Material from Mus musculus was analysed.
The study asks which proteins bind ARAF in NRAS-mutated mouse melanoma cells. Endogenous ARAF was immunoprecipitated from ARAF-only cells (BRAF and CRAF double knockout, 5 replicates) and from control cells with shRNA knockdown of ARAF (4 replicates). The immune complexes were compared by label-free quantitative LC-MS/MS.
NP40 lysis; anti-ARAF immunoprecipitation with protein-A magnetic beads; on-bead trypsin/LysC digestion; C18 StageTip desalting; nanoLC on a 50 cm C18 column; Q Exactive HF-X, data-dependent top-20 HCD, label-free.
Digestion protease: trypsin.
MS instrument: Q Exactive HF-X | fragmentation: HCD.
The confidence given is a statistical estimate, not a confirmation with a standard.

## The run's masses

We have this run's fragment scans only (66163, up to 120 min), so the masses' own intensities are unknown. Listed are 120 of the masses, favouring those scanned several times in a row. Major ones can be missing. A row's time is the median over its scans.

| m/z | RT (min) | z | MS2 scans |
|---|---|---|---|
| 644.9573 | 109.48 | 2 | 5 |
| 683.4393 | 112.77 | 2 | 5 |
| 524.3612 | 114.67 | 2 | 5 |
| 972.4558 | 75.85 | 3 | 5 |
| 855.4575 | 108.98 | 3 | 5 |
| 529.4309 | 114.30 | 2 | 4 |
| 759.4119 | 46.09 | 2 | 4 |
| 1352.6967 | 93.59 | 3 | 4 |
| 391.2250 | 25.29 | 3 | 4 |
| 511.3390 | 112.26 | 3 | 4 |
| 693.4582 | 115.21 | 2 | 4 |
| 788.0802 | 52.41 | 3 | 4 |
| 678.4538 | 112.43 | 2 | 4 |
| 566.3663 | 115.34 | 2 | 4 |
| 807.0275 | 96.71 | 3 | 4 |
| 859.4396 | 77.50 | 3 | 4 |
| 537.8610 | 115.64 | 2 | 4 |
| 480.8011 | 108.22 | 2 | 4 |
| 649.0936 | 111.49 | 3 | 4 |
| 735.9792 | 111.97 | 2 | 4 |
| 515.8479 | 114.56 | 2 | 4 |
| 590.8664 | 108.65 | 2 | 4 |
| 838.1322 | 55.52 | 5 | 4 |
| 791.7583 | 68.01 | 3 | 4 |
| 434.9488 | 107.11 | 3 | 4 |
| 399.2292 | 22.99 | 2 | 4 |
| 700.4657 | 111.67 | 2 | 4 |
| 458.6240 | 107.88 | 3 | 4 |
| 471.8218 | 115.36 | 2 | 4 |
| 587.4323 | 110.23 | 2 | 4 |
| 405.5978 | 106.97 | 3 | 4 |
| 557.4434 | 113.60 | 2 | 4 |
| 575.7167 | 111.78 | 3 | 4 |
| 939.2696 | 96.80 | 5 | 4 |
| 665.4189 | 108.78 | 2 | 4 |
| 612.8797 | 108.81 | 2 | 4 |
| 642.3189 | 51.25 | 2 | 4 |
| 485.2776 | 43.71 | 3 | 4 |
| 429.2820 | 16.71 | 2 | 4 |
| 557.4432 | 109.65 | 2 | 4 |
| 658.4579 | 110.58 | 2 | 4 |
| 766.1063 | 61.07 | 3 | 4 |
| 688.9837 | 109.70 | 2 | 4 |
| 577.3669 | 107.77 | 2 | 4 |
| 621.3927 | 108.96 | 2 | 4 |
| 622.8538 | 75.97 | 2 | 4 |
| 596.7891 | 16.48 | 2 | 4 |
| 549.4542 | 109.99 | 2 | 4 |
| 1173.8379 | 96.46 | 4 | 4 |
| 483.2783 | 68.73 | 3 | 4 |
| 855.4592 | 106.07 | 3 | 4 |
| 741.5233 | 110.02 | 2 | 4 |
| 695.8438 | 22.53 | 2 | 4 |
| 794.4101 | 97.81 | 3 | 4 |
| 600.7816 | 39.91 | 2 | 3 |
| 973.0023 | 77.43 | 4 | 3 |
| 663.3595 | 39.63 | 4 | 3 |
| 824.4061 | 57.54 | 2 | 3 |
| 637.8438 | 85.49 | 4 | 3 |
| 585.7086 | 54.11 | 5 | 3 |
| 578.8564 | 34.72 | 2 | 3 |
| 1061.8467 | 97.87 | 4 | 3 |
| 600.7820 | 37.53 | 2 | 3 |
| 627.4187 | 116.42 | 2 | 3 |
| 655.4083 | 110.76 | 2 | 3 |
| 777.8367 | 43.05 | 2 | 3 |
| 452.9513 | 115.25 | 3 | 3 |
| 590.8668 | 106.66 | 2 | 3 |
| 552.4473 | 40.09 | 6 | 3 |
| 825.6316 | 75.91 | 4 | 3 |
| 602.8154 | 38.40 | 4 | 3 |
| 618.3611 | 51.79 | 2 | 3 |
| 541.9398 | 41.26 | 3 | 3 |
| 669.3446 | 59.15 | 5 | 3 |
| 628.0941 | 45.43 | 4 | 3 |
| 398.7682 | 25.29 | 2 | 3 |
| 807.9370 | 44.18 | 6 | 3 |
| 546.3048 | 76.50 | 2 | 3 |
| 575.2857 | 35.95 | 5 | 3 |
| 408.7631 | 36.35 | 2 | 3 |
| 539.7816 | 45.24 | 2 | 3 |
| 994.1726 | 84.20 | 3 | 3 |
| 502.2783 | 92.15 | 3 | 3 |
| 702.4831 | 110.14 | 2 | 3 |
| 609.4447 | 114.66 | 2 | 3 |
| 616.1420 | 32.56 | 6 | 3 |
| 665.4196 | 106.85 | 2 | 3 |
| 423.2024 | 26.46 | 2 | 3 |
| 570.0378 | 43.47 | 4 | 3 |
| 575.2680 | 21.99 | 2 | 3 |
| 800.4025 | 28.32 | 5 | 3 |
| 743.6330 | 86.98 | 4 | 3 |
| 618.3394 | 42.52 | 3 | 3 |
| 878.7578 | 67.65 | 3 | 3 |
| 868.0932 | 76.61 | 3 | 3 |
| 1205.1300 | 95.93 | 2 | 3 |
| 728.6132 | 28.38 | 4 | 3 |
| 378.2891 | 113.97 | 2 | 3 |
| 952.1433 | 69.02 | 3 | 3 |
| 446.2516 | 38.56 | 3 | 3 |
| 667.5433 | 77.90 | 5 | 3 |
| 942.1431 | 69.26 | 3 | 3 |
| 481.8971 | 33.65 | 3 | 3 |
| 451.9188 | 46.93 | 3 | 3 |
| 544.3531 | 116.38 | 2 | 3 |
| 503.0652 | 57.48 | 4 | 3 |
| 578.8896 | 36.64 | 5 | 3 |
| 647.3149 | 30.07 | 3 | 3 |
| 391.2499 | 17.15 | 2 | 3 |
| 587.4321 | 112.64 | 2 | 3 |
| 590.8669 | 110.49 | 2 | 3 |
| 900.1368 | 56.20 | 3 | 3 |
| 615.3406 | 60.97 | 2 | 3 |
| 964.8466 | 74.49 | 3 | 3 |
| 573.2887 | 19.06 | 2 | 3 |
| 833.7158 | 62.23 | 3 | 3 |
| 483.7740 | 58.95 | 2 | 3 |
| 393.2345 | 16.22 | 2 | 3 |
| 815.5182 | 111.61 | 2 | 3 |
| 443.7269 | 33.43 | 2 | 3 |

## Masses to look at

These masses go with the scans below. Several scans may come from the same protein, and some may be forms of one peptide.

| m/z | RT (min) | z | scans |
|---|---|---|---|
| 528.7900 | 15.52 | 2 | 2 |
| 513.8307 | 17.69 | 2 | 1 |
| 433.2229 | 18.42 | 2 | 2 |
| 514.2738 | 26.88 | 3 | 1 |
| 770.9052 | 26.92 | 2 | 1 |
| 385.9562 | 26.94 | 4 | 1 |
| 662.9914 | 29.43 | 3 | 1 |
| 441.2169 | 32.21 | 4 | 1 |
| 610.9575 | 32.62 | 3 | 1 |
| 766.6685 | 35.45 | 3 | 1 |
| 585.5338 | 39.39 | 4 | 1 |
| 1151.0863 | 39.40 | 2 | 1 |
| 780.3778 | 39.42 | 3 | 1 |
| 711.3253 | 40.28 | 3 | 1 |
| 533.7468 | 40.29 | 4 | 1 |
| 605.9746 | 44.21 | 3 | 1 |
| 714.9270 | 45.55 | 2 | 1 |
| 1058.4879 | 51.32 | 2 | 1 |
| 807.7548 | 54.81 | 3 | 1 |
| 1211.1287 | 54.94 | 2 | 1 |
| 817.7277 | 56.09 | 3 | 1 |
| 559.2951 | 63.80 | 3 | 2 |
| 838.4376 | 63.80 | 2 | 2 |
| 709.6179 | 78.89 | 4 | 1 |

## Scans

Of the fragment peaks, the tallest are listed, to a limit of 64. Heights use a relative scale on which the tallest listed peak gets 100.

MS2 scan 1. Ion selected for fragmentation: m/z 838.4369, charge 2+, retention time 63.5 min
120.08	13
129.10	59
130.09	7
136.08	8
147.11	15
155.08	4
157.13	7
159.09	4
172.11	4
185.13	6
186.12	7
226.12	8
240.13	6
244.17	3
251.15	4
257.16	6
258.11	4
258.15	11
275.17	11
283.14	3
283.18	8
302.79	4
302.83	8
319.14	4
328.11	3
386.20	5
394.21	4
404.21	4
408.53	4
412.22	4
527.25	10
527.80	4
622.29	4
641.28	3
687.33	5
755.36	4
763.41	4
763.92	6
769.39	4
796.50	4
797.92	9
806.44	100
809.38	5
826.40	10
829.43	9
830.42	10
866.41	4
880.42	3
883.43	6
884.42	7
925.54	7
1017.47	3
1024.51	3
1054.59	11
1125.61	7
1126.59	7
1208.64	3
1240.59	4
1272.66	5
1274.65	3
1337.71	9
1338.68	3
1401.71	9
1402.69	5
Candidate peptides: {"ALSLARALEEAM[+15.9949]EQK": "99%"}
Source protein: Myosin-9 (Myh9, Q8VDD5)
Peak identities:
m/z 129.10: y1-18
m/z 130.09: y1-17
m/z 147.11: y1
m/z 157.13: a2
m/z 185.13: b2
m/z 244.17: a3
m/z 257.16: y2-18
m/z 258.15: y2-17
m/z 275.17: y2
m/z 386.20: y3-18
m/z 404.21: y3
m/z 527.80: b10(2+)
m/z 622.29: y5
m/z 687.33: y6-64
m/z 796.50: b8
m/z 806.44: prec-64(2+)
m/z 829.43: prec-18(2+)
m/z 925.54: b9
m/z 1054.59: b10
m/z 1125.61: b11
m/z 1272.66: b12
m/z 1337.71: b13-64
m/z 1401.71: b13

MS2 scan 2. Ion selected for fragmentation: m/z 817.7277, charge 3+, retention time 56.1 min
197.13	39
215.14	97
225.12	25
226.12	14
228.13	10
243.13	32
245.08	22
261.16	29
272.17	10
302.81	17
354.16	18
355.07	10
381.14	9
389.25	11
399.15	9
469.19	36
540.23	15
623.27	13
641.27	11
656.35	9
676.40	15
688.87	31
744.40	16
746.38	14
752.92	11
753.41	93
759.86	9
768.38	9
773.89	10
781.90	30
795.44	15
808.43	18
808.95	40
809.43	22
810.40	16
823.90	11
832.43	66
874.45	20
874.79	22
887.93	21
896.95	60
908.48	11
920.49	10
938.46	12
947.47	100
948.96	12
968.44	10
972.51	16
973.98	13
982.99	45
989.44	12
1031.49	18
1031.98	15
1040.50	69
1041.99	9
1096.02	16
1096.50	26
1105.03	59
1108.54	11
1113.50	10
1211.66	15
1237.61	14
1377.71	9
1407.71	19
Candidate peptides: {"ELEDATETADAMNREVSSLKNK": "99%"}
Source protein: Myosin-9 (Myh9, Q8VDD5)
Peak identities:
m/z 215.14: a2
m/z 225.12: b2-18
m/z 243.13: b2
m/z 245.08: internal ED
m/z 261.16: y2
m/z 354.16: b3-18
m/z 389.25: y3
m/z 469.19: b4-18
m/z 540.23: b5-18
m/z 641.27: b6-18
m/z 676.40: y6
m/z 688.87: y12(2+)
m/z 746.38: y13(2+)
m/z 781.90: y14(2+)
m/z 823.90: y15-17(2+)
m/z 832.43: y15(2+)
m/z 887.93: y16-18(2+)
m/z 896.95: y16(2+)
m/z 938.46: y17-18(2+)
m/z 947.47: y17(2+)
m/z 973.98: y18-18(2+)
m/z 982.99: y18(2+)
m/z 1031.49: y19-18(2+)
m/z 1031.98: b19(2+)
m/z 1040.50: y19(2+)
m/z 1096.02: b20(2+)
m/z 1096.50: y20-17(2+)
m/z 1105.03: y20(2+)

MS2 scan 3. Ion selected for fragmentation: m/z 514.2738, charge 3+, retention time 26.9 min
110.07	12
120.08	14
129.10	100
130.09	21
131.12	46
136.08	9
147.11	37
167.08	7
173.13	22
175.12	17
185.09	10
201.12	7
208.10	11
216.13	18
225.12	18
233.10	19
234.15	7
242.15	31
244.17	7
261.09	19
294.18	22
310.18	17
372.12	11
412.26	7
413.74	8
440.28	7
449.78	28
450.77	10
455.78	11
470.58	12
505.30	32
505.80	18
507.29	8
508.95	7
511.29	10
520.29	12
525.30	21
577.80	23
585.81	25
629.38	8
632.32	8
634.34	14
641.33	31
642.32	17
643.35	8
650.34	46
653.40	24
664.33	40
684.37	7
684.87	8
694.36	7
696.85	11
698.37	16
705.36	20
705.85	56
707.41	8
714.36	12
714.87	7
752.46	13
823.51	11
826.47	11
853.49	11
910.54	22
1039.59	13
Candidate peptides: {"LQEMESAVKSKYK": "99%"}
Source protein: Myosin-9 (Myh9, Q8VDD5)
Peak identities:
m/z 129.10: y1-18
m/z 130.09: y1-17
m/z 136.08: imm Y
m/z 147.11: y1
m/z 216.13: internal KS
m/z 225.12: b2-17
m/z 233.10: internal EM-28
m/z 242.15: b2
m/z 261.09: internal EM
m/z 310.18: y2
m/z 412.26: y7(2+)
m/z 455.78: y8(2+)
m/z 507.29: y4-18
m/z 511.29: y9-18(2+)
m/z 520.29: y9(2+)
m/z 525.30: y4
m/z 585.81: y10(2+)
m/z 641.33: y11-18(2+)
m/z 650.34: y11(2+)
m/z 653.40: y5
m/z 705.36: y12-18(2+)
m/z 705.85: y12-17(2+)
m/z 714.36: y12(2+)
m/z 752.46: y6
m/z 823.51: y7
m/z 910.54: y8
m/z 1039.59: y9

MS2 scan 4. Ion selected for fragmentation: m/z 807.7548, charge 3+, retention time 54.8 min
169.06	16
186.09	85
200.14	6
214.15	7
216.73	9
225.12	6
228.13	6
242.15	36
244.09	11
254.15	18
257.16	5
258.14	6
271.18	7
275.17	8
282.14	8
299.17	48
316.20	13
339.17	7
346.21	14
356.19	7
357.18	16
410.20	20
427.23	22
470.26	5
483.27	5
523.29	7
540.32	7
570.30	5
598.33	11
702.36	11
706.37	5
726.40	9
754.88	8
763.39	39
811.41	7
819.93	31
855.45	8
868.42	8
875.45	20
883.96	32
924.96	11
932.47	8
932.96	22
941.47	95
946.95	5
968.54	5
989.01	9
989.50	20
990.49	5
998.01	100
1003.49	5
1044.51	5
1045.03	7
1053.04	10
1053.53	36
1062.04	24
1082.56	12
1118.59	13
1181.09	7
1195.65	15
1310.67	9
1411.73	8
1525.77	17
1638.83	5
Candidate peptides: {"ANLQIDQINTDLNLERSHAQK": "99%"}
Source protein: Myosin-9 (Myh9, Q8VDD5)
Peak identities:
m/z 169.06: b2-17
m/z 186.09: b2
m/z 200.14: internal NL-28
m/z 214.15: internal LQ-28
m/z 228.13: internal NL
m/z 242.15: internal LQ
m/z 244.09: internal DQ
m/z 257.16: y2-18
m/z 258.14: y2-17
m/z 271.18: a3
m/z 275.17: y2
m/z 282.14: b3-17
m/z 299.17: b3
m/z 346.21: y3
m/z 356.19: internal NLQ
m/z 357.18: internal QID
m/z 410.20: b4-17
m/z 427.23: b4
m/z 470.26: internal LQID
m/z 483.27: y4
m/z 523.29: b5-17
m/z 540.32: b5
m/z 570.30: y5
m/z 598.33: y10(2+)
m/z 706.37: y12(2+)
m/z 726.40: y6
m/z 754.88: y13-17(2+)
m/z 763.39: y13(2+)
m/z 811.41: y14-17(2+)
m/z 819.93: y14(2+)
m/z 855.45: y7
m/z 875.45: y15-17(2+)
m/z 883.96: y15(2+)
m/z 932.47: y16-18(2+)
m/z 932.96: y16-17(2+)
m/z 941.47: y16(2+)
m/z 968.54: y8
m/z 989.01: y17-18(2+)
m/z 989.50: y17-17(2+)
m/z 998.01: y17(2+)
m/z 1053.04: y18-18(2+)
m/z 1053.53: y18-17(2+)
m/z 1062.04: y18(2+)
m/z 1082.56: y9
m/z 1118.59: y19(2+)
m/z 1195.65: y10
m/z 1310.67: y11
m/z 1411.73: y12
m/z 1525.77: y13
m/z 1638.83: y14

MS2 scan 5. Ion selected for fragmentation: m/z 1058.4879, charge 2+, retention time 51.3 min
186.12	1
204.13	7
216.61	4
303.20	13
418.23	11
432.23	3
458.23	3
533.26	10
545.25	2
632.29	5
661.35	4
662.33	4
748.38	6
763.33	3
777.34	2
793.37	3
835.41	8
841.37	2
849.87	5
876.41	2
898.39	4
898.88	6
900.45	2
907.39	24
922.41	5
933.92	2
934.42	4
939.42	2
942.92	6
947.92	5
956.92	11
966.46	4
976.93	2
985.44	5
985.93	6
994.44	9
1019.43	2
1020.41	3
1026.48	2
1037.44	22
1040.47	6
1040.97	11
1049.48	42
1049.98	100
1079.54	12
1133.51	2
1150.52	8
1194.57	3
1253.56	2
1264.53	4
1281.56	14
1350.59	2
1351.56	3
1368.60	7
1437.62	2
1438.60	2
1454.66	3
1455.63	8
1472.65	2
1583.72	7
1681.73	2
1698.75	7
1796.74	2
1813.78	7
Candidate peptides: {"QFRTEMEDLMSSKDDVGK": "99%"}
Source protein: Myosin-9 (Myh9, Q8VDD5)
Peak identities:
m/z 186.12: y2-18
m/z 204.13: y2
m/z 303.20: y3
m/z 418.23: y4
m/z 432.23: b3
m/z 458.23: internal KDDV
m/z 533.26: y5
m/z 661.35: y6
m/z 662.33: b5
m/z 748.38: y7
m/z 793.37: b6
m/z 835.41: y8
m/z 841.37: b14-17(2+)
m/z 849.87: b14(2+)
m/z 898.39: b15-18(2+)
m/z 898.88: b15-17(2+)
m/z 907.39: b15(2+)
m/z 922.41: b7
m/z 947.92: b16-18(2+)
m/z 956.92: b16(2+)
m/z 966.46: y9
m/z 976.93: b17-17(2+)
m/z 985.44: b17(2+)
m/z 985.93: b17(2+) isotope
m/z 1019.43: b8-18
m/z 1020.41: b8-17
m/z 1037.44: b8
m/z 1049.48: prec-18(2+)
m/z 1049.98: prec-17(2+)
m/z 1079.54: y10
m/z 1133.51: b9-17
m/z 1150.52: b9
m/z 1194.57: y11
m/z 1264.53: b10-17
m/z 1281.56: b10
m/z 1350.59: b11-18
m/z 1351.56: b11-17
m/z 1368.60: b11
m/z 1437.62: b12-18
m/z 1438.60: b12-17
m/z 1454.66: y13
m/z 1455.63: b12
m/z 1583.72: b13
m/z 1681.73: b14-17
m/z 1698.75: b14
m/z 1796.74: b15-17
m/z 1813.78: b15

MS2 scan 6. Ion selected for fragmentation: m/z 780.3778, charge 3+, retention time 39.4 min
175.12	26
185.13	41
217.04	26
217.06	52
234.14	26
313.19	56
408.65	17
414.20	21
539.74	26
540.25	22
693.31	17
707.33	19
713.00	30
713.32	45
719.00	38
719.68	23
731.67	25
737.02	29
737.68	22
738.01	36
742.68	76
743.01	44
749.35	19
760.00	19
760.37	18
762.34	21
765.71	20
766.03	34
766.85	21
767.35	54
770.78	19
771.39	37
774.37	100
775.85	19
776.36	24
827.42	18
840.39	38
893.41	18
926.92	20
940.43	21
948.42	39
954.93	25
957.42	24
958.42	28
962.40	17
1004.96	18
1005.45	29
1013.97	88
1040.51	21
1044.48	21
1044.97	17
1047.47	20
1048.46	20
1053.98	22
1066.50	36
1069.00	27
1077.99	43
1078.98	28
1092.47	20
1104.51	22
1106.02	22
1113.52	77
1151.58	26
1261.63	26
Candidate peptides: {"IAQLEEQLDNETKERQAASK and a calcium ion in place of two protons (+37.947 Da), position not fixed by the fragments": "40%"}
Source protein: Myosin-9 (Myh9, Q8VDD5), if the peptide is right
Peak identities:
m/z 185.13: b2
m/z 234.14: y2
m/z 313.19: b3
m/z 719.00: y18(3+)
m/z 742.68: y19(3+)
m/z 766.85: b13-18(2+)
m/z 767.35: b13-17(2+)
m/z 774.37: prec-18(3+)
m/z 775.85: b13(2+)
m/z 948.42: y16-18(2+)
m/z 957.42: y16(2+)
m/z 1004.96: y17-18(2+)
m/z 1005.45: y17-17(2+)
m/z 1013.97: y17(2+)
m/z 1044.48: b18-18(2+)
m/z 1044.97: b18-17(2+)
m/z 1069.00: y18-18(2+)
m/z 1077.99: y18(2+)
m/z 1104.51: y19-18(2+)
m/z 1113.52: y19(2+)
m/z 1261.63: y11

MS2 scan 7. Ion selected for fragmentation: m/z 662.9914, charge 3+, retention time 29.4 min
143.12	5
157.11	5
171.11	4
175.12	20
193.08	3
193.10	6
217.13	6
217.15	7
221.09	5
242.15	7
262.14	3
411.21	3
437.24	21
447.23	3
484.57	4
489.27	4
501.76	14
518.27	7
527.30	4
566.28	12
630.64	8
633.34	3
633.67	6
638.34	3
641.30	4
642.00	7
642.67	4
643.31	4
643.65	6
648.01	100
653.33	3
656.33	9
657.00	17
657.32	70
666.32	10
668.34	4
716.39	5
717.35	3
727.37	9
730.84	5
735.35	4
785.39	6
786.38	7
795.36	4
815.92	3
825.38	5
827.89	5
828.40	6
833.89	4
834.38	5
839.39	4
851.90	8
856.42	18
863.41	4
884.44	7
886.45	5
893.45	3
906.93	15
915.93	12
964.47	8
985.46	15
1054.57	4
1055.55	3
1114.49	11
Candidate peptides: {"RQLEEAEEEAQRANASR": "99%"}
Source protein: Myosin-9 (Myh9, Q8VDD5)
Peak identities:
m/z 157.11: y1-18
m/z 175.12: y1
m/z 242.15: internal QL
m/z 437.24: y8(2+)
m/z 447.23: y4
m/z 501.76: y9(2+)
m/z 518.27: y5
m/z 527.30: b4
m/z 566.28: y10(2+)
m/z 638.34: b5-18
m/z 656.33: b5
m/z 657.00: prec-18(3+)
m/z 657.32: prec-17(3+)
m/z 666.32: y12(2+)
m/z 727.37: b6
m/z 730.84: y13(2+)
m/z 735.35: b12(2+)
m/z 785.39: y7-17
m/z 795.36: y14(2+)
m/z 827.89: b14(2+)
m/z 839.39: b7-17
m/z 851.90: y15(2+)
m/z 856.42: b7
m/z 863.41: b15(2+)
m/z 906.93: b16(2+)
m/z 915.93: y16(2+)
m/z 985.46: b8
m/z 1114.49: b9

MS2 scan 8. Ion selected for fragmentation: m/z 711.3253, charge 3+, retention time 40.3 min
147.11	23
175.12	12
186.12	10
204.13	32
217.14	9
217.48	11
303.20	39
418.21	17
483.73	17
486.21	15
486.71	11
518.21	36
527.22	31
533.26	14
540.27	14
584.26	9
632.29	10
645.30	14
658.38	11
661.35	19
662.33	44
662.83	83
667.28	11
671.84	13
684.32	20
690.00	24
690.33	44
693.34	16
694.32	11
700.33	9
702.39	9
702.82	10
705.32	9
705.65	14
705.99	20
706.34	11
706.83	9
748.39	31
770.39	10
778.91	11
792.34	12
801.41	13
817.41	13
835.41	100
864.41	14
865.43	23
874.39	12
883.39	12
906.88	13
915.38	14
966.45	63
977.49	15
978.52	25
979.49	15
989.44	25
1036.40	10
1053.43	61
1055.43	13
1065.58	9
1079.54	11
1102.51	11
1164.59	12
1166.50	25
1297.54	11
Compared with scan 5, this peptide measures about 15.99 Da heavier. Recurring here: that scan's y2, y3, y5, y6, y7, y8, y9 and y10. Shifted by that mass, divided by the ion's charge: scan 5's b8 to 1053.43, b9 to 1166.50, b10 to 1297.54, b15(2+) to 915.38.
Candidate peptides: {"QFRTEM[+15.9949]EDLMSSKDDVGK": "99%"}
Source protein: Myosin-9 (Myh9, Q8VDD5)
Peak identities:
m/z 147.11: y1
m/z 186.12: y2-18
m/z 204.13: y2
m/z 303.20: y3
m/z 418.21: y8(2+)
m/z 483.73: y9(2+)
m/z 518.21: b8-18(2+)
m/z 527.22: b8(2+)
m/z 533.26: y5
m/z 540.27: y10(2+)
m/z 645.30: b5-17
m/z 661.35: y6
m/z 662.33: b5
m/z 705.32: prec-18(3+)
m/z 705.65: prec-17(3+)
m/z 705.99: prec-17(3+) isotope
m/z 748.39: y7
m/z 792.34: b6-17
m/z 817.41: y8-18
m/z 835.41: y8
m/z 906.88: b15-17(2+)
m/z 915.38: b15(2+)
m/z 966.45: y9
m/z 1036.40: b8-17
m/z 1053.43: b8
m/z 1079.54: y10
m/z 1102.51: b9-64
m/z 1166.50: b9
m/z 1297.54: b10

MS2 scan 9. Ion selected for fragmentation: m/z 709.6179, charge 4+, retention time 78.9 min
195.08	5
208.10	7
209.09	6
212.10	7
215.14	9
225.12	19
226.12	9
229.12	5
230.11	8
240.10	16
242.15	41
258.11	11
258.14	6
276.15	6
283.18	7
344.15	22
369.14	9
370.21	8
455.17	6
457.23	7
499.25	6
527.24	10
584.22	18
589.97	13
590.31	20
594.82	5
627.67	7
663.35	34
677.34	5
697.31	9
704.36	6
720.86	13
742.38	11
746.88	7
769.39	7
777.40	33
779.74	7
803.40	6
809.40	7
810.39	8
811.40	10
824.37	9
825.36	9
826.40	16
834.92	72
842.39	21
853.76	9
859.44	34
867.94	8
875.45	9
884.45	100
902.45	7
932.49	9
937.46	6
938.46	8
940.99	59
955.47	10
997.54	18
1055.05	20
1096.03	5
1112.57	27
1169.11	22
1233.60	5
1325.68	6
Candidate peptides: {"LQQELDDLLVDLDHQRQSVSNLEK": "99%"}
Source protein: Myosin-9 (Myh9, Q8VDD5)
Peak identities:
m/z 225.12: b2-17
m/z 229.12: internal LD
m/z 230.11: internal QE-28
m/z 240.10: internal QE-18
m/z 242.15: b2
m/z 258.11: internal QE
m/z 258.14: y2-18
m/z 276.15: y2
m/z 344.15: internal LDD
m/z 370.21: b3
m/z 457.23: internal LDDL
m/z 499.25: b4
m/z 589.97: y15(3+)
m/z 590.31: y5
m/z 594.82: y10(2+)
m/z 627.67: y16(3+)
m/z 663.35: y11(2+)
m/z 720.86: y12(2+)
m/z 777.40: y13(2+)
m/z 779.74: y20(3+)
m/z 824.37: b7-18
m/z 825.36: b7-17
m/z 826.40: y14-17(2+)
m/z 834.92: y14(2+)
m/z 842.39: b7
m/z 875.45: y15-18(2+)
m/z 884.45: y15(2+)
m/z 932.49: y16-17(2+)
m/z 937.46: b8-18
m/z 938.46: b8-17
m/z 940.99: y16(2+)
m/z 955.47: b8
m/z 997.54: y17(2+)
m/z 1055.05: y18(2+)
m/z 1112.57: y19(2+)
m/z 1169.11: y20(2+)
m/z 1325.68: y11

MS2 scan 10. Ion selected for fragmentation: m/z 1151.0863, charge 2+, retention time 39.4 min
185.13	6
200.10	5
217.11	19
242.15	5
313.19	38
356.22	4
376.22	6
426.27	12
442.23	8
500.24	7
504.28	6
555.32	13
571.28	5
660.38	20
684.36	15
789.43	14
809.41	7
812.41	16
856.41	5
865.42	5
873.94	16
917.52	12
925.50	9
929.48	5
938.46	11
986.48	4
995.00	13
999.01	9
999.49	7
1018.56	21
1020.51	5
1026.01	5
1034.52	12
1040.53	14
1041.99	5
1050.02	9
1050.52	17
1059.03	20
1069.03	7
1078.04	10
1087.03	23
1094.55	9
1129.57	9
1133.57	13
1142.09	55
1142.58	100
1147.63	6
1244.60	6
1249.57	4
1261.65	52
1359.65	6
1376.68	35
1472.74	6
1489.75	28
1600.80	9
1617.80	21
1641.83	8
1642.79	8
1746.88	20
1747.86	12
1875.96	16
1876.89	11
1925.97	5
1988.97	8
Candidate peptides: {"IAQLEEQLDNETKERQAASK": "99%"}
Source protein: Myosin-9 (Myh9, Q8VDD5)
Peak identities:
m/z 185.13: b2
m/z 200.10: internal AQ
m/z 242.15: internal QL
m/z 313.19: b3
m/z 376.22: y4
m/z 426.27: b4
m/z 442.23: internal AQLE
m/z 500.24: internal QLEE
m/z 504.28: y5
m/z 555.32: b5
m/z 660.38: y6
m/z 684.36: b6
m/z 789.43: y7
m/z 809.41: y14(2+)
m/z 812.41: b7
m/z 865.42: y15-17(2+)
m/z 873.94: y15(2+)
m/z 917.52: y8
m/z 925.50: b8
m/z 938.46: y16(2+)
m/z 986.48: y17-17(2+)
m/z 995.00: y17(2+)
m/z 999.01: b17(2+)
m/z 1018.56: y9
m/z 1026.01: b18-17(2+)
m/z 1034.52: b18(2+)
m/z 1040.53: b9
m/z 1050.02: y18-18(2+)
m/z 1050.52: y18-17(2+)
m/z 1059.03: y18(2+)
m/z 1069.03: b19-18(2+)
m/z 1078.04: b19(2+)
m/z 1094.55: y19(2+)
m/z 1129.57: y10-18
m/z 1142.09: prec-18(2+)
m/z 1142.58: prec-17(2+)
m/z 1147.63: y10
m/z 1244.60: y11-17
m/z 1261.65: y11
m/z 1359.65: y12-17
m/z 1376.68: y12
m/z 1472.74: y13-17
m/z 1489.75: y13
m/z 1600.80: y14-17
m/z 1617.80: y14
m/z 1746.88: y15
m/z 1925.97: b16
m/z 1988.97: y17

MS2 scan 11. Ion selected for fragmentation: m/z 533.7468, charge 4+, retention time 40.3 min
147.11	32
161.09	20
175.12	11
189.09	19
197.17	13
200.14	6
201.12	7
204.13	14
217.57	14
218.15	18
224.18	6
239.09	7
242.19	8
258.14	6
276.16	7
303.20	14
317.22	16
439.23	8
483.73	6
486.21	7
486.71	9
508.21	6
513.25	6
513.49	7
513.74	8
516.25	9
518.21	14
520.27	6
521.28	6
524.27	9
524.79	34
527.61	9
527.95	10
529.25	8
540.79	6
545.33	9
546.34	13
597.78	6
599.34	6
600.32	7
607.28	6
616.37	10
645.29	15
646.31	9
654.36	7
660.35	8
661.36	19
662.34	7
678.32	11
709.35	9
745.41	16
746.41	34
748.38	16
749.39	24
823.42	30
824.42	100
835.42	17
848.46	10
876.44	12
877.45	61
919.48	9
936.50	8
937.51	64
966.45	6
Same neutral mass as scan 8, at another charge and at about the same time. The peaks in common include scan 8's y1, y2, y3, y6, y7, y8, y9 and y9(2+).
Candidate peptides: {"QFRTEM[+15.9949]EDLMSSKDDVGK": "90%"}
Source protein: Myosin-9 (Myh9, Q8VDD5)
Peak identities:
m/z 147.11: y1
m/z 204.13: y2
m/z 258.14: b4-18(2+)
m/z 303.20: y3
m/z 483.73: y9(2+)
m/z 516.25: b4-17
m/z 518.21: b8-18(2+)
m/z 529.25: prec-18(4+)
m/z 597.78: y11(2+)
m/z 645.29: b5-17
m/z 661.36: y6
m/z 748.38: y7
m/z 835.42: y8
m/z 966.45: y9
Probably mixed in: KLYDIDVAK, 2+, precursor 532.80. Ions: y2 218.15, b2 242.19, y3 317.22, b4 520.27, y5 545.33, y6 660.35, y7 823.42

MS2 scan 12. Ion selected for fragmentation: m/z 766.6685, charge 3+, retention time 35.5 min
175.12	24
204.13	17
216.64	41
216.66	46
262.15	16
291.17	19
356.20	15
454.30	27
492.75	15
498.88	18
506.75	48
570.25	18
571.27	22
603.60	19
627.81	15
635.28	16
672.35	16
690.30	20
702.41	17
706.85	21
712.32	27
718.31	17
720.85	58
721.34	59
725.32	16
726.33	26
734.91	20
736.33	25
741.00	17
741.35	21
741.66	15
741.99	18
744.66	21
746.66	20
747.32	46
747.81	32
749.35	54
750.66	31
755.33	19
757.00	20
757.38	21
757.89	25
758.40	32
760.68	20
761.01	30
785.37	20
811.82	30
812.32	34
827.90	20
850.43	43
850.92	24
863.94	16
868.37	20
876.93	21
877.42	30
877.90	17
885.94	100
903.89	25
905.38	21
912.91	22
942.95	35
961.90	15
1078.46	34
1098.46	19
Candidate peptides: {"RQAQQERDELADEIANSSGK with an iron(III) ion in place of three protons (+52.911 Da); the site is not settled": "90%"}
Source protein: Myosin-9 (Myh9, Q8VDD5)
Peak identities:
m/z 204.13: y2
m/z 291.17: y3
m/z 356.20: b3
m/z 506.75: b8(2+)
m/z 571.27: b9(2+)
m/z 627.81: b10(2+)
m/z 720.85: b12(2+)
m/z 811.82: b13(2+)
m/z 812.32: b13(2+) isotope
m/z 868.37: b14(2+)
m/z 903.89: b15(2+)

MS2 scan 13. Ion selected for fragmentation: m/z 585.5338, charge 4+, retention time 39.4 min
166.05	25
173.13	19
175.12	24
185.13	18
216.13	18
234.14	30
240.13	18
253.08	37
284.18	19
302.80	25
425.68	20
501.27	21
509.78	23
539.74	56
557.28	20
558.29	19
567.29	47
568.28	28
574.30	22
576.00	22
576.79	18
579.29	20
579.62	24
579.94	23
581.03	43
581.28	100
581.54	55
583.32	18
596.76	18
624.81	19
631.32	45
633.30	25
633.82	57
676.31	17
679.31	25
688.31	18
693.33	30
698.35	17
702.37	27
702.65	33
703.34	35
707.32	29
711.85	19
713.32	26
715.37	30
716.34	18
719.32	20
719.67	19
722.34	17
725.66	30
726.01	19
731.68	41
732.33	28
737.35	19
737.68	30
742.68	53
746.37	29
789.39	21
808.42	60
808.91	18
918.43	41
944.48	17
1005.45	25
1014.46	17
Candidate peptides: {"IAQLEEQLDNETKERQAASK plus a calcium ion in place of two protons (+37.947 Da), site not determined": "40%"}
Source protein: Myosin-9 (Myh9, Q8VDD5), if the peptide is right
Peak identities:
m/z 185.13: b2
m/z 216.13: y2-18
m/z 234.14: y2
m/z 501.27: y9-17(2+)
m/z 509.78: y9(2+)
m/z 574.30: y10(2+)
m/z 581.03: prec-18(4+)
m/z 581.28: prec-17(4+)
m/z 631.32: y11(2+)
m/z 676.31: y17(3+)
m/z 702.65: b18(3+)
m/z 731.68: b19(3+)
m/z 742.68: y19(3+)
m/z 918.43: b15(2+)
m/z 1005.45: y17-17(2+)

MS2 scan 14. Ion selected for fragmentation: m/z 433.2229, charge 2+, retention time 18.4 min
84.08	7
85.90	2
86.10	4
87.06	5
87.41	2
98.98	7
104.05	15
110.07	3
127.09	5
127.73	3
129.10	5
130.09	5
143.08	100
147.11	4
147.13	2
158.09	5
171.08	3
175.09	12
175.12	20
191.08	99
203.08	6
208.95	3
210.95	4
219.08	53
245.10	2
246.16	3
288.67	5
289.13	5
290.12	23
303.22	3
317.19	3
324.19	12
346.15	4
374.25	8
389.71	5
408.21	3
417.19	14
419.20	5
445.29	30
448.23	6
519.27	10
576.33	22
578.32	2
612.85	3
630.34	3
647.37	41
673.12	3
Candidate peptides: {"SMAMAARK": "99%"}
Source protein: Myosin-9 (Myh9, Q8VDD5)
Peak identities:
m/z 84.08: imm K-17
m/z 104.05: imm M
m/z 129.10: y1-18
m/z 130.09: y1-17
m/z 143.08: internal AA
m/z 147.11: y1
m/z 175.09: internal MA-28
m/z 191.08: a2
m/z 203.08: internal MA
m/z 219.08: b2
m/z 288.67: y5(2+)
m/z 290.12: b3
m/z 303.22: y2
m/z 324.19: y6(2+)
m/z 374.25: y3
m/z 389.71: y7(2+)
m/z 445.29: y4
m/z 576.33: y5
m/z 630.34: y6-17
m/z 647.37: y6

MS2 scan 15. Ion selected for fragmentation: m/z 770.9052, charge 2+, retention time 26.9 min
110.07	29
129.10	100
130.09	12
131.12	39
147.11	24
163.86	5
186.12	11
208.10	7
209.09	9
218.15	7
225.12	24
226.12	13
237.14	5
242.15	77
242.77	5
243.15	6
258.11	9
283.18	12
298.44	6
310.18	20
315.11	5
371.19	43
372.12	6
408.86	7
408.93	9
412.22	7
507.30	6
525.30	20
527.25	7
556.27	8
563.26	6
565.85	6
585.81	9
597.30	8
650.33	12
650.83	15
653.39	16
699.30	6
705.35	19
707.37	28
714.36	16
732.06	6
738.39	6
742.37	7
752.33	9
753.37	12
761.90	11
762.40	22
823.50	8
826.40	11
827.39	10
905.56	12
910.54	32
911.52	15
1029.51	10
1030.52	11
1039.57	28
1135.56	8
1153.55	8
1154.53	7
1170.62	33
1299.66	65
The same neutral mass as scan 3, in a different charge state and at about the same time. The peaks in common include scan 3's y4, y5, y7, y8, y9, y10(2+), y11(2+) and y12(2+).
Candidate peptides: {"LQEMESAVKSKYK": "99%"}
Source protein: Myosin-9 (Myh9, Q8VDD5)
Peak identities:
m/z 129.10: y1-18
m/z 130.09: y1-17
m/z 147.11: y1
m/z 225.12: b2-17
m/z 242.15: b2
m/z 258.11: internal QE
m/z 310.18: y2
m/z 371.19: b3
m/z 507.30: y4-18
m/z 525.30: y4
m/z 585.81: y10(2+)
m/z 650.33: y11(2+)
m/z 650.83: y11(2+) isotope
m/z 653.39: y5
m/z 705.35: y12-18(2+)
m/z 714.36: y12(2+)
m/z 761.90: prec-18(2+)
m/z 762.40: prec-17(2+)
m/z 823.50: y7
m/z 910.54: y8
m/z 1039.57: y9
m/z 1170.62: y10
m/z 1299.66: y11

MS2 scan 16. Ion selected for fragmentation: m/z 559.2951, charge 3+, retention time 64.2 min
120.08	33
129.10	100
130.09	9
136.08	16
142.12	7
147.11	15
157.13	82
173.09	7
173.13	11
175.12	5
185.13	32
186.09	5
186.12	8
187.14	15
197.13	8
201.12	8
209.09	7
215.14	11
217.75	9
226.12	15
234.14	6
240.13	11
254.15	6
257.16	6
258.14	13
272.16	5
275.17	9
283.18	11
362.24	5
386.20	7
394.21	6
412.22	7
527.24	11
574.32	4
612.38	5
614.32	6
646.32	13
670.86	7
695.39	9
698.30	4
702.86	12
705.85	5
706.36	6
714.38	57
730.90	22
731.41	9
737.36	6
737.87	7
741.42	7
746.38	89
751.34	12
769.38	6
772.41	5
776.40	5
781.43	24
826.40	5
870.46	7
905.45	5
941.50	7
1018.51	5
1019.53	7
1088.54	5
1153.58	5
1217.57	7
Same neutral mass as scan 1, at another charge. The peaks in common include that scan's b2, y1 and y2.
Candidate peptides: {"ALSLARALEEAM[+15.9949]EQK": "99%"}
Source protein: Myosin-9 (Myh9, Q8VDD5)
Peak identities:
m/z 129.10: y1-18
m/z 130.09: y1-17
m/z 147.11: y1
m/z 157.13: a2
m/z 185.13: b2
m/z 254.15: b3-18
m/z 257.16: y2-18
m/z 258.14: y2-17
m/z 272.16: b3
m/z 275.17: y2
m/z 386.20: y3-18
m/z 612.38: b6
m/z 614.32: y11-64(2+)
m/z 646.32: y11(2+)
m/z 670.86: y12-64(2+)
m/z 702.86: y12(2+)
m/z 714.38: y13-64(2+)
m/z 737.87: y13-17(2+)
m/z 746.38: y13(2+)

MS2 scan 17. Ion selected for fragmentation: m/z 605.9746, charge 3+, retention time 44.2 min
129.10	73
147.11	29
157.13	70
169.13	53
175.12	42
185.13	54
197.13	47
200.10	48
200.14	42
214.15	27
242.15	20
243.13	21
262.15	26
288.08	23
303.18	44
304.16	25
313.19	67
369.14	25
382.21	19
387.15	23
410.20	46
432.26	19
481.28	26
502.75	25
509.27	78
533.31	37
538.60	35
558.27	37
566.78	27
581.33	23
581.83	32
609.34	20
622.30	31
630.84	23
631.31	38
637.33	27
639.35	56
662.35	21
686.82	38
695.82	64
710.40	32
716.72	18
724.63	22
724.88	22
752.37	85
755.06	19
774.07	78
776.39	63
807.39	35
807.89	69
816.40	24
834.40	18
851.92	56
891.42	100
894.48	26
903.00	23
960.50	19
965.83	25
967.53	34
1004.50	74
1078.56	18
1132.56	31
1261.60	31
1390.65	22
Against scan 10, the neutral mass is about 485.26 Da lighter. Recurring here: that scan's b2 and b3. Shifted by that mass: scan 10's y6 to 175.12 (y1 here), y8 to 432.26 (y3 here), y9 to 533.31 (y4 here), y11 to 776.39 (y6 here), y12 to 891.42 (y7 here).
Candidate peptides: {"IAQLEEQLDNETKER": "99%"}
Source protein: Myosin-9 (Myh9, Q8VDD5)
Peak identities:
m/z 157.13: a2
m/z 175.12: y1
m/z 185.13: b2
m/z 200.10: internal AQ
m/z 214.15: internal QL-28
m/z 242.15: internal QL
m/z 243.13: internal LE
m/z 304.16: y2
m/z 313.19: b3
m/z 369.14: internal EEQ-18
m/z 387.15: internal EEQ
m/z 432.26: y3
m/z 502.75: y8(2+)
m/z 533.31: y4
m/z 558.27: y9-17(2+)
m/z 566.78: y9(2+)
m/z 622.30: y10-18(2+)
m/z 631.31: y10(2+)
m/z 662.35: y5
m/z 686.82: y11-18(2+)
m/z 695.82: y11(2+)
m/z 752.37: y12(2+)
m/z 776.39: y6
m/z 807.39: y13-18(2+)
m/z 807.89: y13-17(2+)
m/z 816.40: y13(2+)
m/z 851.92: y14(2+)
m/z 891.42: y7
m/z 1004.50: y8
m/z 1132.56: y9
m/z 1261.60: y10
m/z 1390.65: y11

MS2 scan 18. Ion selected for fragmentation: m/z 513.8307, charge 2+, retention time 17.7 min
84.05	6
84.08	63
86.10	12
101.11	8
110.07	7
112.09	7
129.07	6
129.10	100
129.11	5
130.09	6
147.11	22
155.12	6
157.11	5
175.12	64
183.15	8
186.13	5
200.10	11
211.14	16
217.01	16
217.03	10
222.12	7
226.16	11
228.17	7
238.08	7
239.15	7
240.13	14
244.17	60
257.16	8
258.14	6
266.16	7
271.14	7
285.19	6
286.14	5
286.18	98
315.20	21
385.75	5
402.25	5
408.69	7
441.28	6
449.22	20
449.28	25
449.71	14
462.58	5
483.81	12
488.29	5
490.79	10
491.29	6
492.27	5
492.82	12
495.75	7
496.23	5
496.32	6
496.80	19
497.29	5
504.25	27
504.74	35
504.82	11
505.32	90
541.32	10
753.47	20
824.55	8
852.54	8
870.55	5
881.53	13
Candidate peptides: {"KQLVRQVR": "85%"}
Source protein: Myosin-9 (Myh9, Q8VDD5)
Peak identities:
m/z 84.05: imm Q-17
m/z 84.08: imm K-17
m/z 86.10: imm L/I
m/z 101.11: a1
m/z 112.09: imm R-17
m/z 129.11: imm R
m/z 157.11: y1-18
m/z 175.12: y1
m/z 226.16: b4-18(2+)
m/z 239.15: b2-18
m/z 240.13: b2-17
m/z 257.16: b2
m/z 385.75: y6(2+)
m/z 402.25: y3
m/z 504.82: prec-18(2+)
m/z 505.32: prec-17(2+)
m/z 541.32: y4-17
m/z 753.47: b6
m/z 824.55: a7
m/z 852.54: b7
m/z 881.53: y7-17

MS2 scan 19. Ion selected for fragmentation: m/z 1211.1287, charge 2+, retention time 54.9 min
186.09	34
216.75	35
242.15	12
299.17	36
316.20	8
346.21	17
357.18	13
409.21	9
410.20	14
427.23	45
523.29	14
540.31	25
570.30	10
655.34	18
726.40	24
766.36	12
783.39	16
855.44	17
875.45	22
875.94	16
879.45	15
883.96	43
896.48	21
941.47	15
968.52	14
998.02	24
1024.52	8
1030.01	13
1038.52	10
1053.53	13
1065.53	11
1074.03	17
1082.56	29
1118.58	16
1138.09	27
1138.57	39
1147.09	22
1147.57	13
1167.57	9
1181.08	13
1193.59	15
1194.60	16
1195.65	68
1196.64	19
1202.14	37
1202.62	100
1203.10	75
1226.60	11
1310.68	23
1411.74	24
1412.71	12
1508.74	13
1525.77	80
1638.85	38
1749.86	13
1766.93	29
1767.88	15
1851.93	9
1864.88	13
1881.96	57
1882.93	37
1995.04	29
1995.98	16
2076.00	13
The same neutral mass as scan 4, at another charge and at about the same time. Recurring here: scan 4's y11, y12, y13, y14, y15(2+), y16(2+), y17(2+) and y19(2+).
Candidate peptides: {"ANLQIDQINTDLNLERSHAQK": "99%"}
Source protein: Myosin-9 (Myh9, Q8VDD5)
Peak identities:
m/z 186.09: b2
m/z 242.15: internal LQ
m/z 299.17: b3
m/z 346.21: y3
m/z 357.18: internal QID
m/z 409.21: b4-18
m/z 410.20: b4-17
m/z 427.23: b4
m/z 523.29: b5-17
m/z 540.31: b5
m/z 570.30: y5
m/z 655.34: b6
m/z 726.40: y6
m/z 766.36: b7-17
m/z 783.39: b7
m/z 855.44: y7
m/z 875.45: y15-17(2+)
m/z 879.45: b8-17
m/z 883.96: y15(2+)
m/z 896.48: b8
m/z 941.47: y16(2+)
m/z 968.52: y8
m/z 998.02: y17(2+)
m/z 1030.01: b18-17(2+)
m/z 1038.52: b18(2+)
m/z 1053.53: y18-17(2+)
m/z 1065.53: y9-17
m/z 1074.03: b19(2+)
m/z 1082.56: y9
m/z 1118.58: y19(2+)
m/z 1138.09: b20(2+)
m/z 1195.65: y10
m/z 1202.14: prec-18(2+)
m/z 1202.62: prec-17(2+)
m/z 1226.60: b11
m/z 1310.68: y11
m/z 1411.74: y12
m/z 1508.74: y13-17
m/z 1525.77: y13
m/z 1638.85: y14
m/z 1749.86: y15-17
m/z 1766.93: y15
m/z 1851.93: b16
m/z 1881.96: y16
m/z 1995.04: y17

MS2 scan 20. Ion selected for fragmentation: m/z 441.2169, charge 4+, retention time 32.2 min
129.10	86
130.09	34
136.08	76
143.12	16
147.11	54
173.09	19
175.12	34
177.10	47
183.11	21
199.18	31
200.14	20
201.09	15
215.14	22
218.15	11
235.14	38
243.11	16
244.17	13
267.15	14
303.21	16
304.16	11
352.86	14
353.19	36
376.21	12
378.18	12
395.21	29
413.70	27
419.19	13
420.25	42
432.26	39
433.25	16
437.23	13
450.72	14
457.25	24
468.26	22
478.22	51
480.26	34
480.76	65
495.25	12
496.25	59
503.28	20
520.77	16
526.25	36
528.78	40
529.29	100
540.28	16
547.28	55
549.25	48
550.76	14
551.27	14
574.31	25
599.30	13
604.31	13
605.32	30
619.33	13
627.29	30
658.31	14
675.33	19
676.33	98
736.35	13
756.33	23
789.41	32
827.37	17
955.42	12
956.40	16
Candidate peptides: {"QVREMEAELEDERK": "99%"}
Source protein: Myosin-9 (Myh9, Q8VDD5)
Peak identities:
m/z 129.10: y1-18
m/z 130.09: y1-17
m/z 147.11: y1
m/z 200.14: a2
m/z 303.21: y2
m/z 378.18: b6-18(2+)
m/z 395.21: y6(2+)
m/z 413.70: b7-18(2+)
m/z 432.26: y3
m/z 450.72: y7-18(2+)
m/z 478.22: b8-18(2+)
m/z 495.25: y8(2+)
m/z 496.25: b4-17
m/z 547.28: y4
m/z 550.76: y9-18(2+)
m/z 551.27: y9-17(2+)
m/z 627.29: b5-17
m/z 658.31: y5-18
m/z 676.33: y5
m/z 756.33: b6-17
m/z 789.41: y6
m/z 827.37: b7-17
m/z 955.42: b8-18
m/z 956.40: b8-17

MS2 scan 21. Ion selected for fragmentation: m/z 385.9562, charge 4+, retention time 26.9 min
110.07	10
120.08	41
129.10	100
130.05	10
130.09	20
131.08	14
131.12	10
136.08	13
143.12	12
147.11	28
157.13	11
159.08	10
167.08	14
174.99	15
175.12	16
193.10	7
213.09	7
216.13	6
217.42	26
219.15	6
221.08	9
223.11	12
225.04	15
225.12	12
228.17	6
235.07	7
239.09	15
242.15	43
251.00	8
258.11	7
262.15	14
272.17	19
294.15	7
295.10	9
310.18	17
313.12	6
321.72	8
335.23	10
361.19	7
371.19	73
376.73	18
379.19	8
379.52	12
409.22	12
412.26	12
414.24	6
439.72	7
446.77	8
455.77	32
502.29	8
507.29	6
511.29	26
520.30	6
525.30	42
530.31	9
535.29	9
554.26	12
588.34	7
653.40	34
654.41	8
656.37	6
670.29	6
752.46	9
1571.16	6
The same neutral mass as scan 15, in a different charge state and at about the same time. Recurring here: that scan's b2, b3, y1, y2, y4 and y5.
Candidate peptides: {"LQEMESAVKSKYK": "99%"}
Source protein: Myosin-9 (Myh9, Q8VDD5)
Peak identities:
m/z 129.10: y1-18
m/z 130.09: y1-17
m/z 131.08: internal SA-28
m/z 136.08: imm Y
m/z 147.11: y1
m/z 159.08: internal SA
m/z 216.13: internal KS
m/z 225.12: b2-17
m/z 228.17: internal VK
m/z 242.15: b2
m/z 258.11: internal QE
m/z 310.18: y2
m/z 371.19: b3
m/z 376.73: y6(2+)
m/z 412.26: y7(2+)
m/z 446.77: y8-18(2+)
m/z 455.77: y8(2+)
m/z 507.29: y4-18
m/z 511.29: y9-18(2+)
m/z 520.30: y9(2+)
m/z 525.30: y4
m/z 653.40: y5
m/z 752.46: y6

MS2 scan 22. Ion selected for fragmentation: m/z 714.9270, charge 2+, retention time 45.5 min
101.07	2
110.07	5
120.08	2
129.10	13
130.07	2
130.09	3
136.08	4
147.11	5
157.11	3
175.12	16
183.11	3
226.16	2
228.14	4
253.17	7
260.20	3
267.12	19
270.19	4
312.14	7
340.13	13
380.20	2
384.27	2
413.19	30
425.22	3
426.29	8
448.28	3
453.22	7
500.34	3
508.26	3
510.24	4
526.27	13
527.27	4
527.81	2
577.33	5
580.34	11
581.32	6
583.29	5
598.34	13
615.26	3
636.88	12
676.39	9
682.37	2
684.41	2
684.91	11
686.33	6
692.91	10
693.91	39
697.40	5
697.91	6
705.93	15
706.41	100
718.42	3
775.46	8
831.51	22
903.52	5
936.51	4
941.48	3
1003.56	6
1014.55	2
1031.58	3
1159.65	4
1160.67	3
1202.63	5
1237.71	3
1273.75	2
Candidate peptides: {"LRRGDLPFVVTR": "99%"}
Source protein: Myosin-9 (Myh9, Q8VDD5)
Peak identities:
m/z 120.08: imm F
m/z 157.11: y1-18
m/z 175.12: y1
m/z 253.17: b2-17
m/z 270.19: b2
m/z 426.29: b3
m/z 527.81: b9(2+)
m/z 580.34: y10(2+)
m/z 581.32: b5-17
m/z 598.34: b5
m/z 705.93: prec-18(2+)
m/z 706.41: prec-17(2+)
m/z 718.42: y6
m/z 831.51: y7
m/z 1003.56: y9
m/z 1159.65: y10
m/z 1237.71: b11-17

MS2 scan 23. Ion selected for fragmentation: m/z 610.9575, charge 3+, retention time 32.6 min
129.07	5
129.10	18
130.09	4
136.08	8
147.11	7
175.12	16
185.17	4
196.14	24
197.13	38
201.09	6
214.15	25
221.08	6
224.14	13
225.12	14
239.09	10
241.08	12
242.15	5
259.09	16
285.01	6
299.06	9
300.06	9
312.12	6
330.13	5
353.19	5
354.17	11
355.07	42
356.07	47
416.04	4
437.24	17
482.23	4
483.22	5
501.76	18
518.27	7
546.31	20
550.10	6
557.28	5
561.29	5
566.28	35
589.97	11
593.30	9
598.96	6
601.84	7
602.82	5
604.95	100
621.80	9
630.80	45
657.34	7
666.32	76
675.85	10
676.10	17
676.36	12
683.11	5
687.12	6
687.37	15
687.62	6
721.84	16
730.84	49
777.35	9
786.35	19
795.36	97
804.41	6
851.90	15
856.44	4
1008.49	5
Relative to scan 7, the neutral mass is about 156.10 Da lighter. Shared peaks include scan 7's y5, y8(2+), y9(2+), y10(2+), y12(2+), y13(2+), y14(2+) and y15(2+).
Candidate peptides: {"QLEEAEEEAQRANASR": "99%"}
Source protein: Myosin-9 (Myh9, Q8VDD5)
Peak identities:
m/z 175.12: y1
m/z 201.09: internal EA
m/z 214.15: a2
m/z 224.14: b2-18
m/z 225.12: b2-17
m/z 241.08: internal EE-18
m/z 242.15: b2
m/z 259.09: internal EE
m/z 353.19: b3-18
m/z 354.17: b3-17
m/z 437.24: y8(2+)
m/z 482.23: b4-18
m/z 501.76: y9(2+)
m/z 518.27: y5
m/z 557.28: y10-18(2+)
m/z 566.28: y10(2+)
m/z 604.95: prec-18(3+)
m/z 621.80: y11-18(2+)
m/z 630.80: y11(2+)
m/z 657.34: y6-17
m/z 666.32: y12(2+)
m/z 721.84: y13-18(2+)
m/z 730.84: y13(2+)
m/z 786.35: y14-18(2+)
m/z 795.36: y14(2+)
m/z 851.90: y15(2+)
m/z 856.44: y8-17

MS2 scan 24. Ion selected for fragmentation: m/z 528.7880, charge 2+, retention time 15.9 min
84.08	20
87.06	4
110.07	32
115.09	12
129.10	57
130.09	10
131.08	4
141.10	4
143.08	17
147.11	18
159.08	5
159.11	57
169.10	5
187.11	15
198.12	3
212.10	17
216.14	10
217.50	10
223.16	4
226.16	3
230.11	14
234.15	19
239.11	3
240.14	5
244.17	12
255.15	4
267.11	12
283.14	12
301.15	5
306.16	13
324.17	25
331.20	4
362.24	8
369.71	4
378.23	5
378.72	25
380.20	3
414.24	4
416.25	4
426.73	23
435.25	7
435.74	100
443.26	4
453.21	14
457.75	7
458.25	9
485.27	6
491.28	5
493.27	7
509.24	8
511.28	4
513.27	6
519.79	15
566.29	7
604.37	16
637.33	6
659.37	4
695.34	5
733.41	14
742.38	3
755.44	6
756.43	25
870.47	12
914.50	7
Candidate peptides: {"SVHELEKSK": "99%"}
Source protein: Myosin-9 (Myh9, Q8VDD5)
Peak identities:
m/z 84.08: imm K-17
m/z 110.07: imm H
m/z 129.10: y1-18
m/z 130.09: y1-17
m/z 147.11: y1
m/z 159.11: a2
m/z 169.10: b2-18
m/z 187.11: b2
m/z 216.14: y2-18
m/z 234.15: y2
m/z 239.11: internal HE-28
m/z 267.11: internal HE
m/z 306.16: b3-18
m/z 324.17: b3
m/z 362.24: y3
m/z 380.20: internal HEL
m/z 426.73: y7-18(2+)
m/z 435.74: y7(2+)
m/z 453.21: b4
m/z 485.27: y8(2+)
m/z 491.28: y4
m/z 509.24: internal HELE
m/z 519.79: prec-18(2+)
m/z 566.29: b5
m/z 604.37: y5
m/z 695.34: b6
m/z 733.41: y6
m/z 870.47: y7

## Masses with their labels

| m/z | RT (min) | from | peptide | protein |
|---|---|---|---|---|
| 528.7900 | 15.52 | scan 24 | SVHELEKSK | Myh9 |
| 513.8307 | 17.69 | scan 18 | KQLVRQVR | Myh9 |
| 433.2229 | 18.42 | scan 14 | SMAMAARK | Myh9 |
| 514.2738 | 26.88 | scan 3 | LQEMESAVKSKYK | Myh9 |
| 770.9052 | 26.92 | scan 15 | LQEMESAVKSKYK | Myh9 |
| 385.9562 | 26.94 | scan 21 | LQEMESAVKSKYK | Myh9 |
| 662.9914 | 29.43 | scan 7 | RQLEEAEEEAQRANASR | Myh9 |
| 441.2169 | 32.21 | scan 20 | QVREMEAELEDERK | Myh9 |
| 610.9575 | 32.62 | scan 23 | QLEEAEEEAQRANASR | Myh9 |
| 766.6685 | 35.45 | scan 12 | RQAQQERDELADEIANSSGK with an iron(III) ion in place of three protons (+52.911 Da) (unlocalised) | Myh9 |
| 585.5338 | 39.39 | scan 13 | IAQLEEQLDNETKERQAASK with a calcium ion in place of two protons (+37.947 Da); the site is not settled (only a guess) | Myh9, if the peptide is right |
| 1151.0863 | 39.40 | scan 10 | IAQLEEQLDNETKERQAASK | Myh9 |
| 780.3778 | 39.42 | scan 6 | IAQLEEQLDNETKERQAASK + a calcium ion in place of two protons (+37.947 Da) (site open) (only a guess) | Myh9, if the peptide is right |
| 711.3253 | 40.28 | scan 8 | QFRTEM[+15.9949]EDLMSSKDDVGK | Myh9 |
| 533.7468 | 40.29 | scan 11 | QFRTEM[+15.9949]EDLMSSKDDVGK | Myh9 |
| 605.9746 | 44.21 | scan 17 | IAQLEEQLDNETKER | Myh9 |
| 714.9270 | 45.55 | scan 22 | LRRGDLPFVVTR | Myh9 |
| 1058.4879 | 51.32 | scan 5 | QFRTEMEDLMSSKDDVGK | Myh9 |
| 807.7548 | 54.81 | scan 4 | ANLQIDQINTDLNLERSHAQK | Myh9 |
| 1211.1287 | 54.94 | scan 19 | ANLQIDQINTDLNLERSHAQK | Myh9 |
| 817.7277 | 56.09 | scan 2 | ELEDATETADAMNREVSSLKNK | Myh9 |
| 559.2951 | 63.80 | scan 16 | ALSLARALEEAM[+15.9949]EQK | Myh9 |
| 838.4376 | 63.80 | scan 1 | ALSLARALEEAM[+15.9949]EQK | Myh9 |
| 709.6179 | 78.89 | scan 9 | LQQELDDLLVDLDHQRQSVSNLEK | Myh9 |

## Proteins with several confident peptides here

- Scans 1, 2, 3, 4, 5, 7, 8, 9, 10, 11, 12, 14, 15, 16, 17, 18, 19, 20, 21, 22, 23 and 24: 16 peptides of Myosin-9 (Myh9, Q8VDD5). These scans cover residues 1418-1441, 1478-1492, 1501-1527, 1585-1603, 1606-1613, 1697-1716, 1755-1775, 1794-1806, 1816-1835, 1877-1893 and 1899-1932 of its 1960 residues. Scans 6 and 13 may belong here too.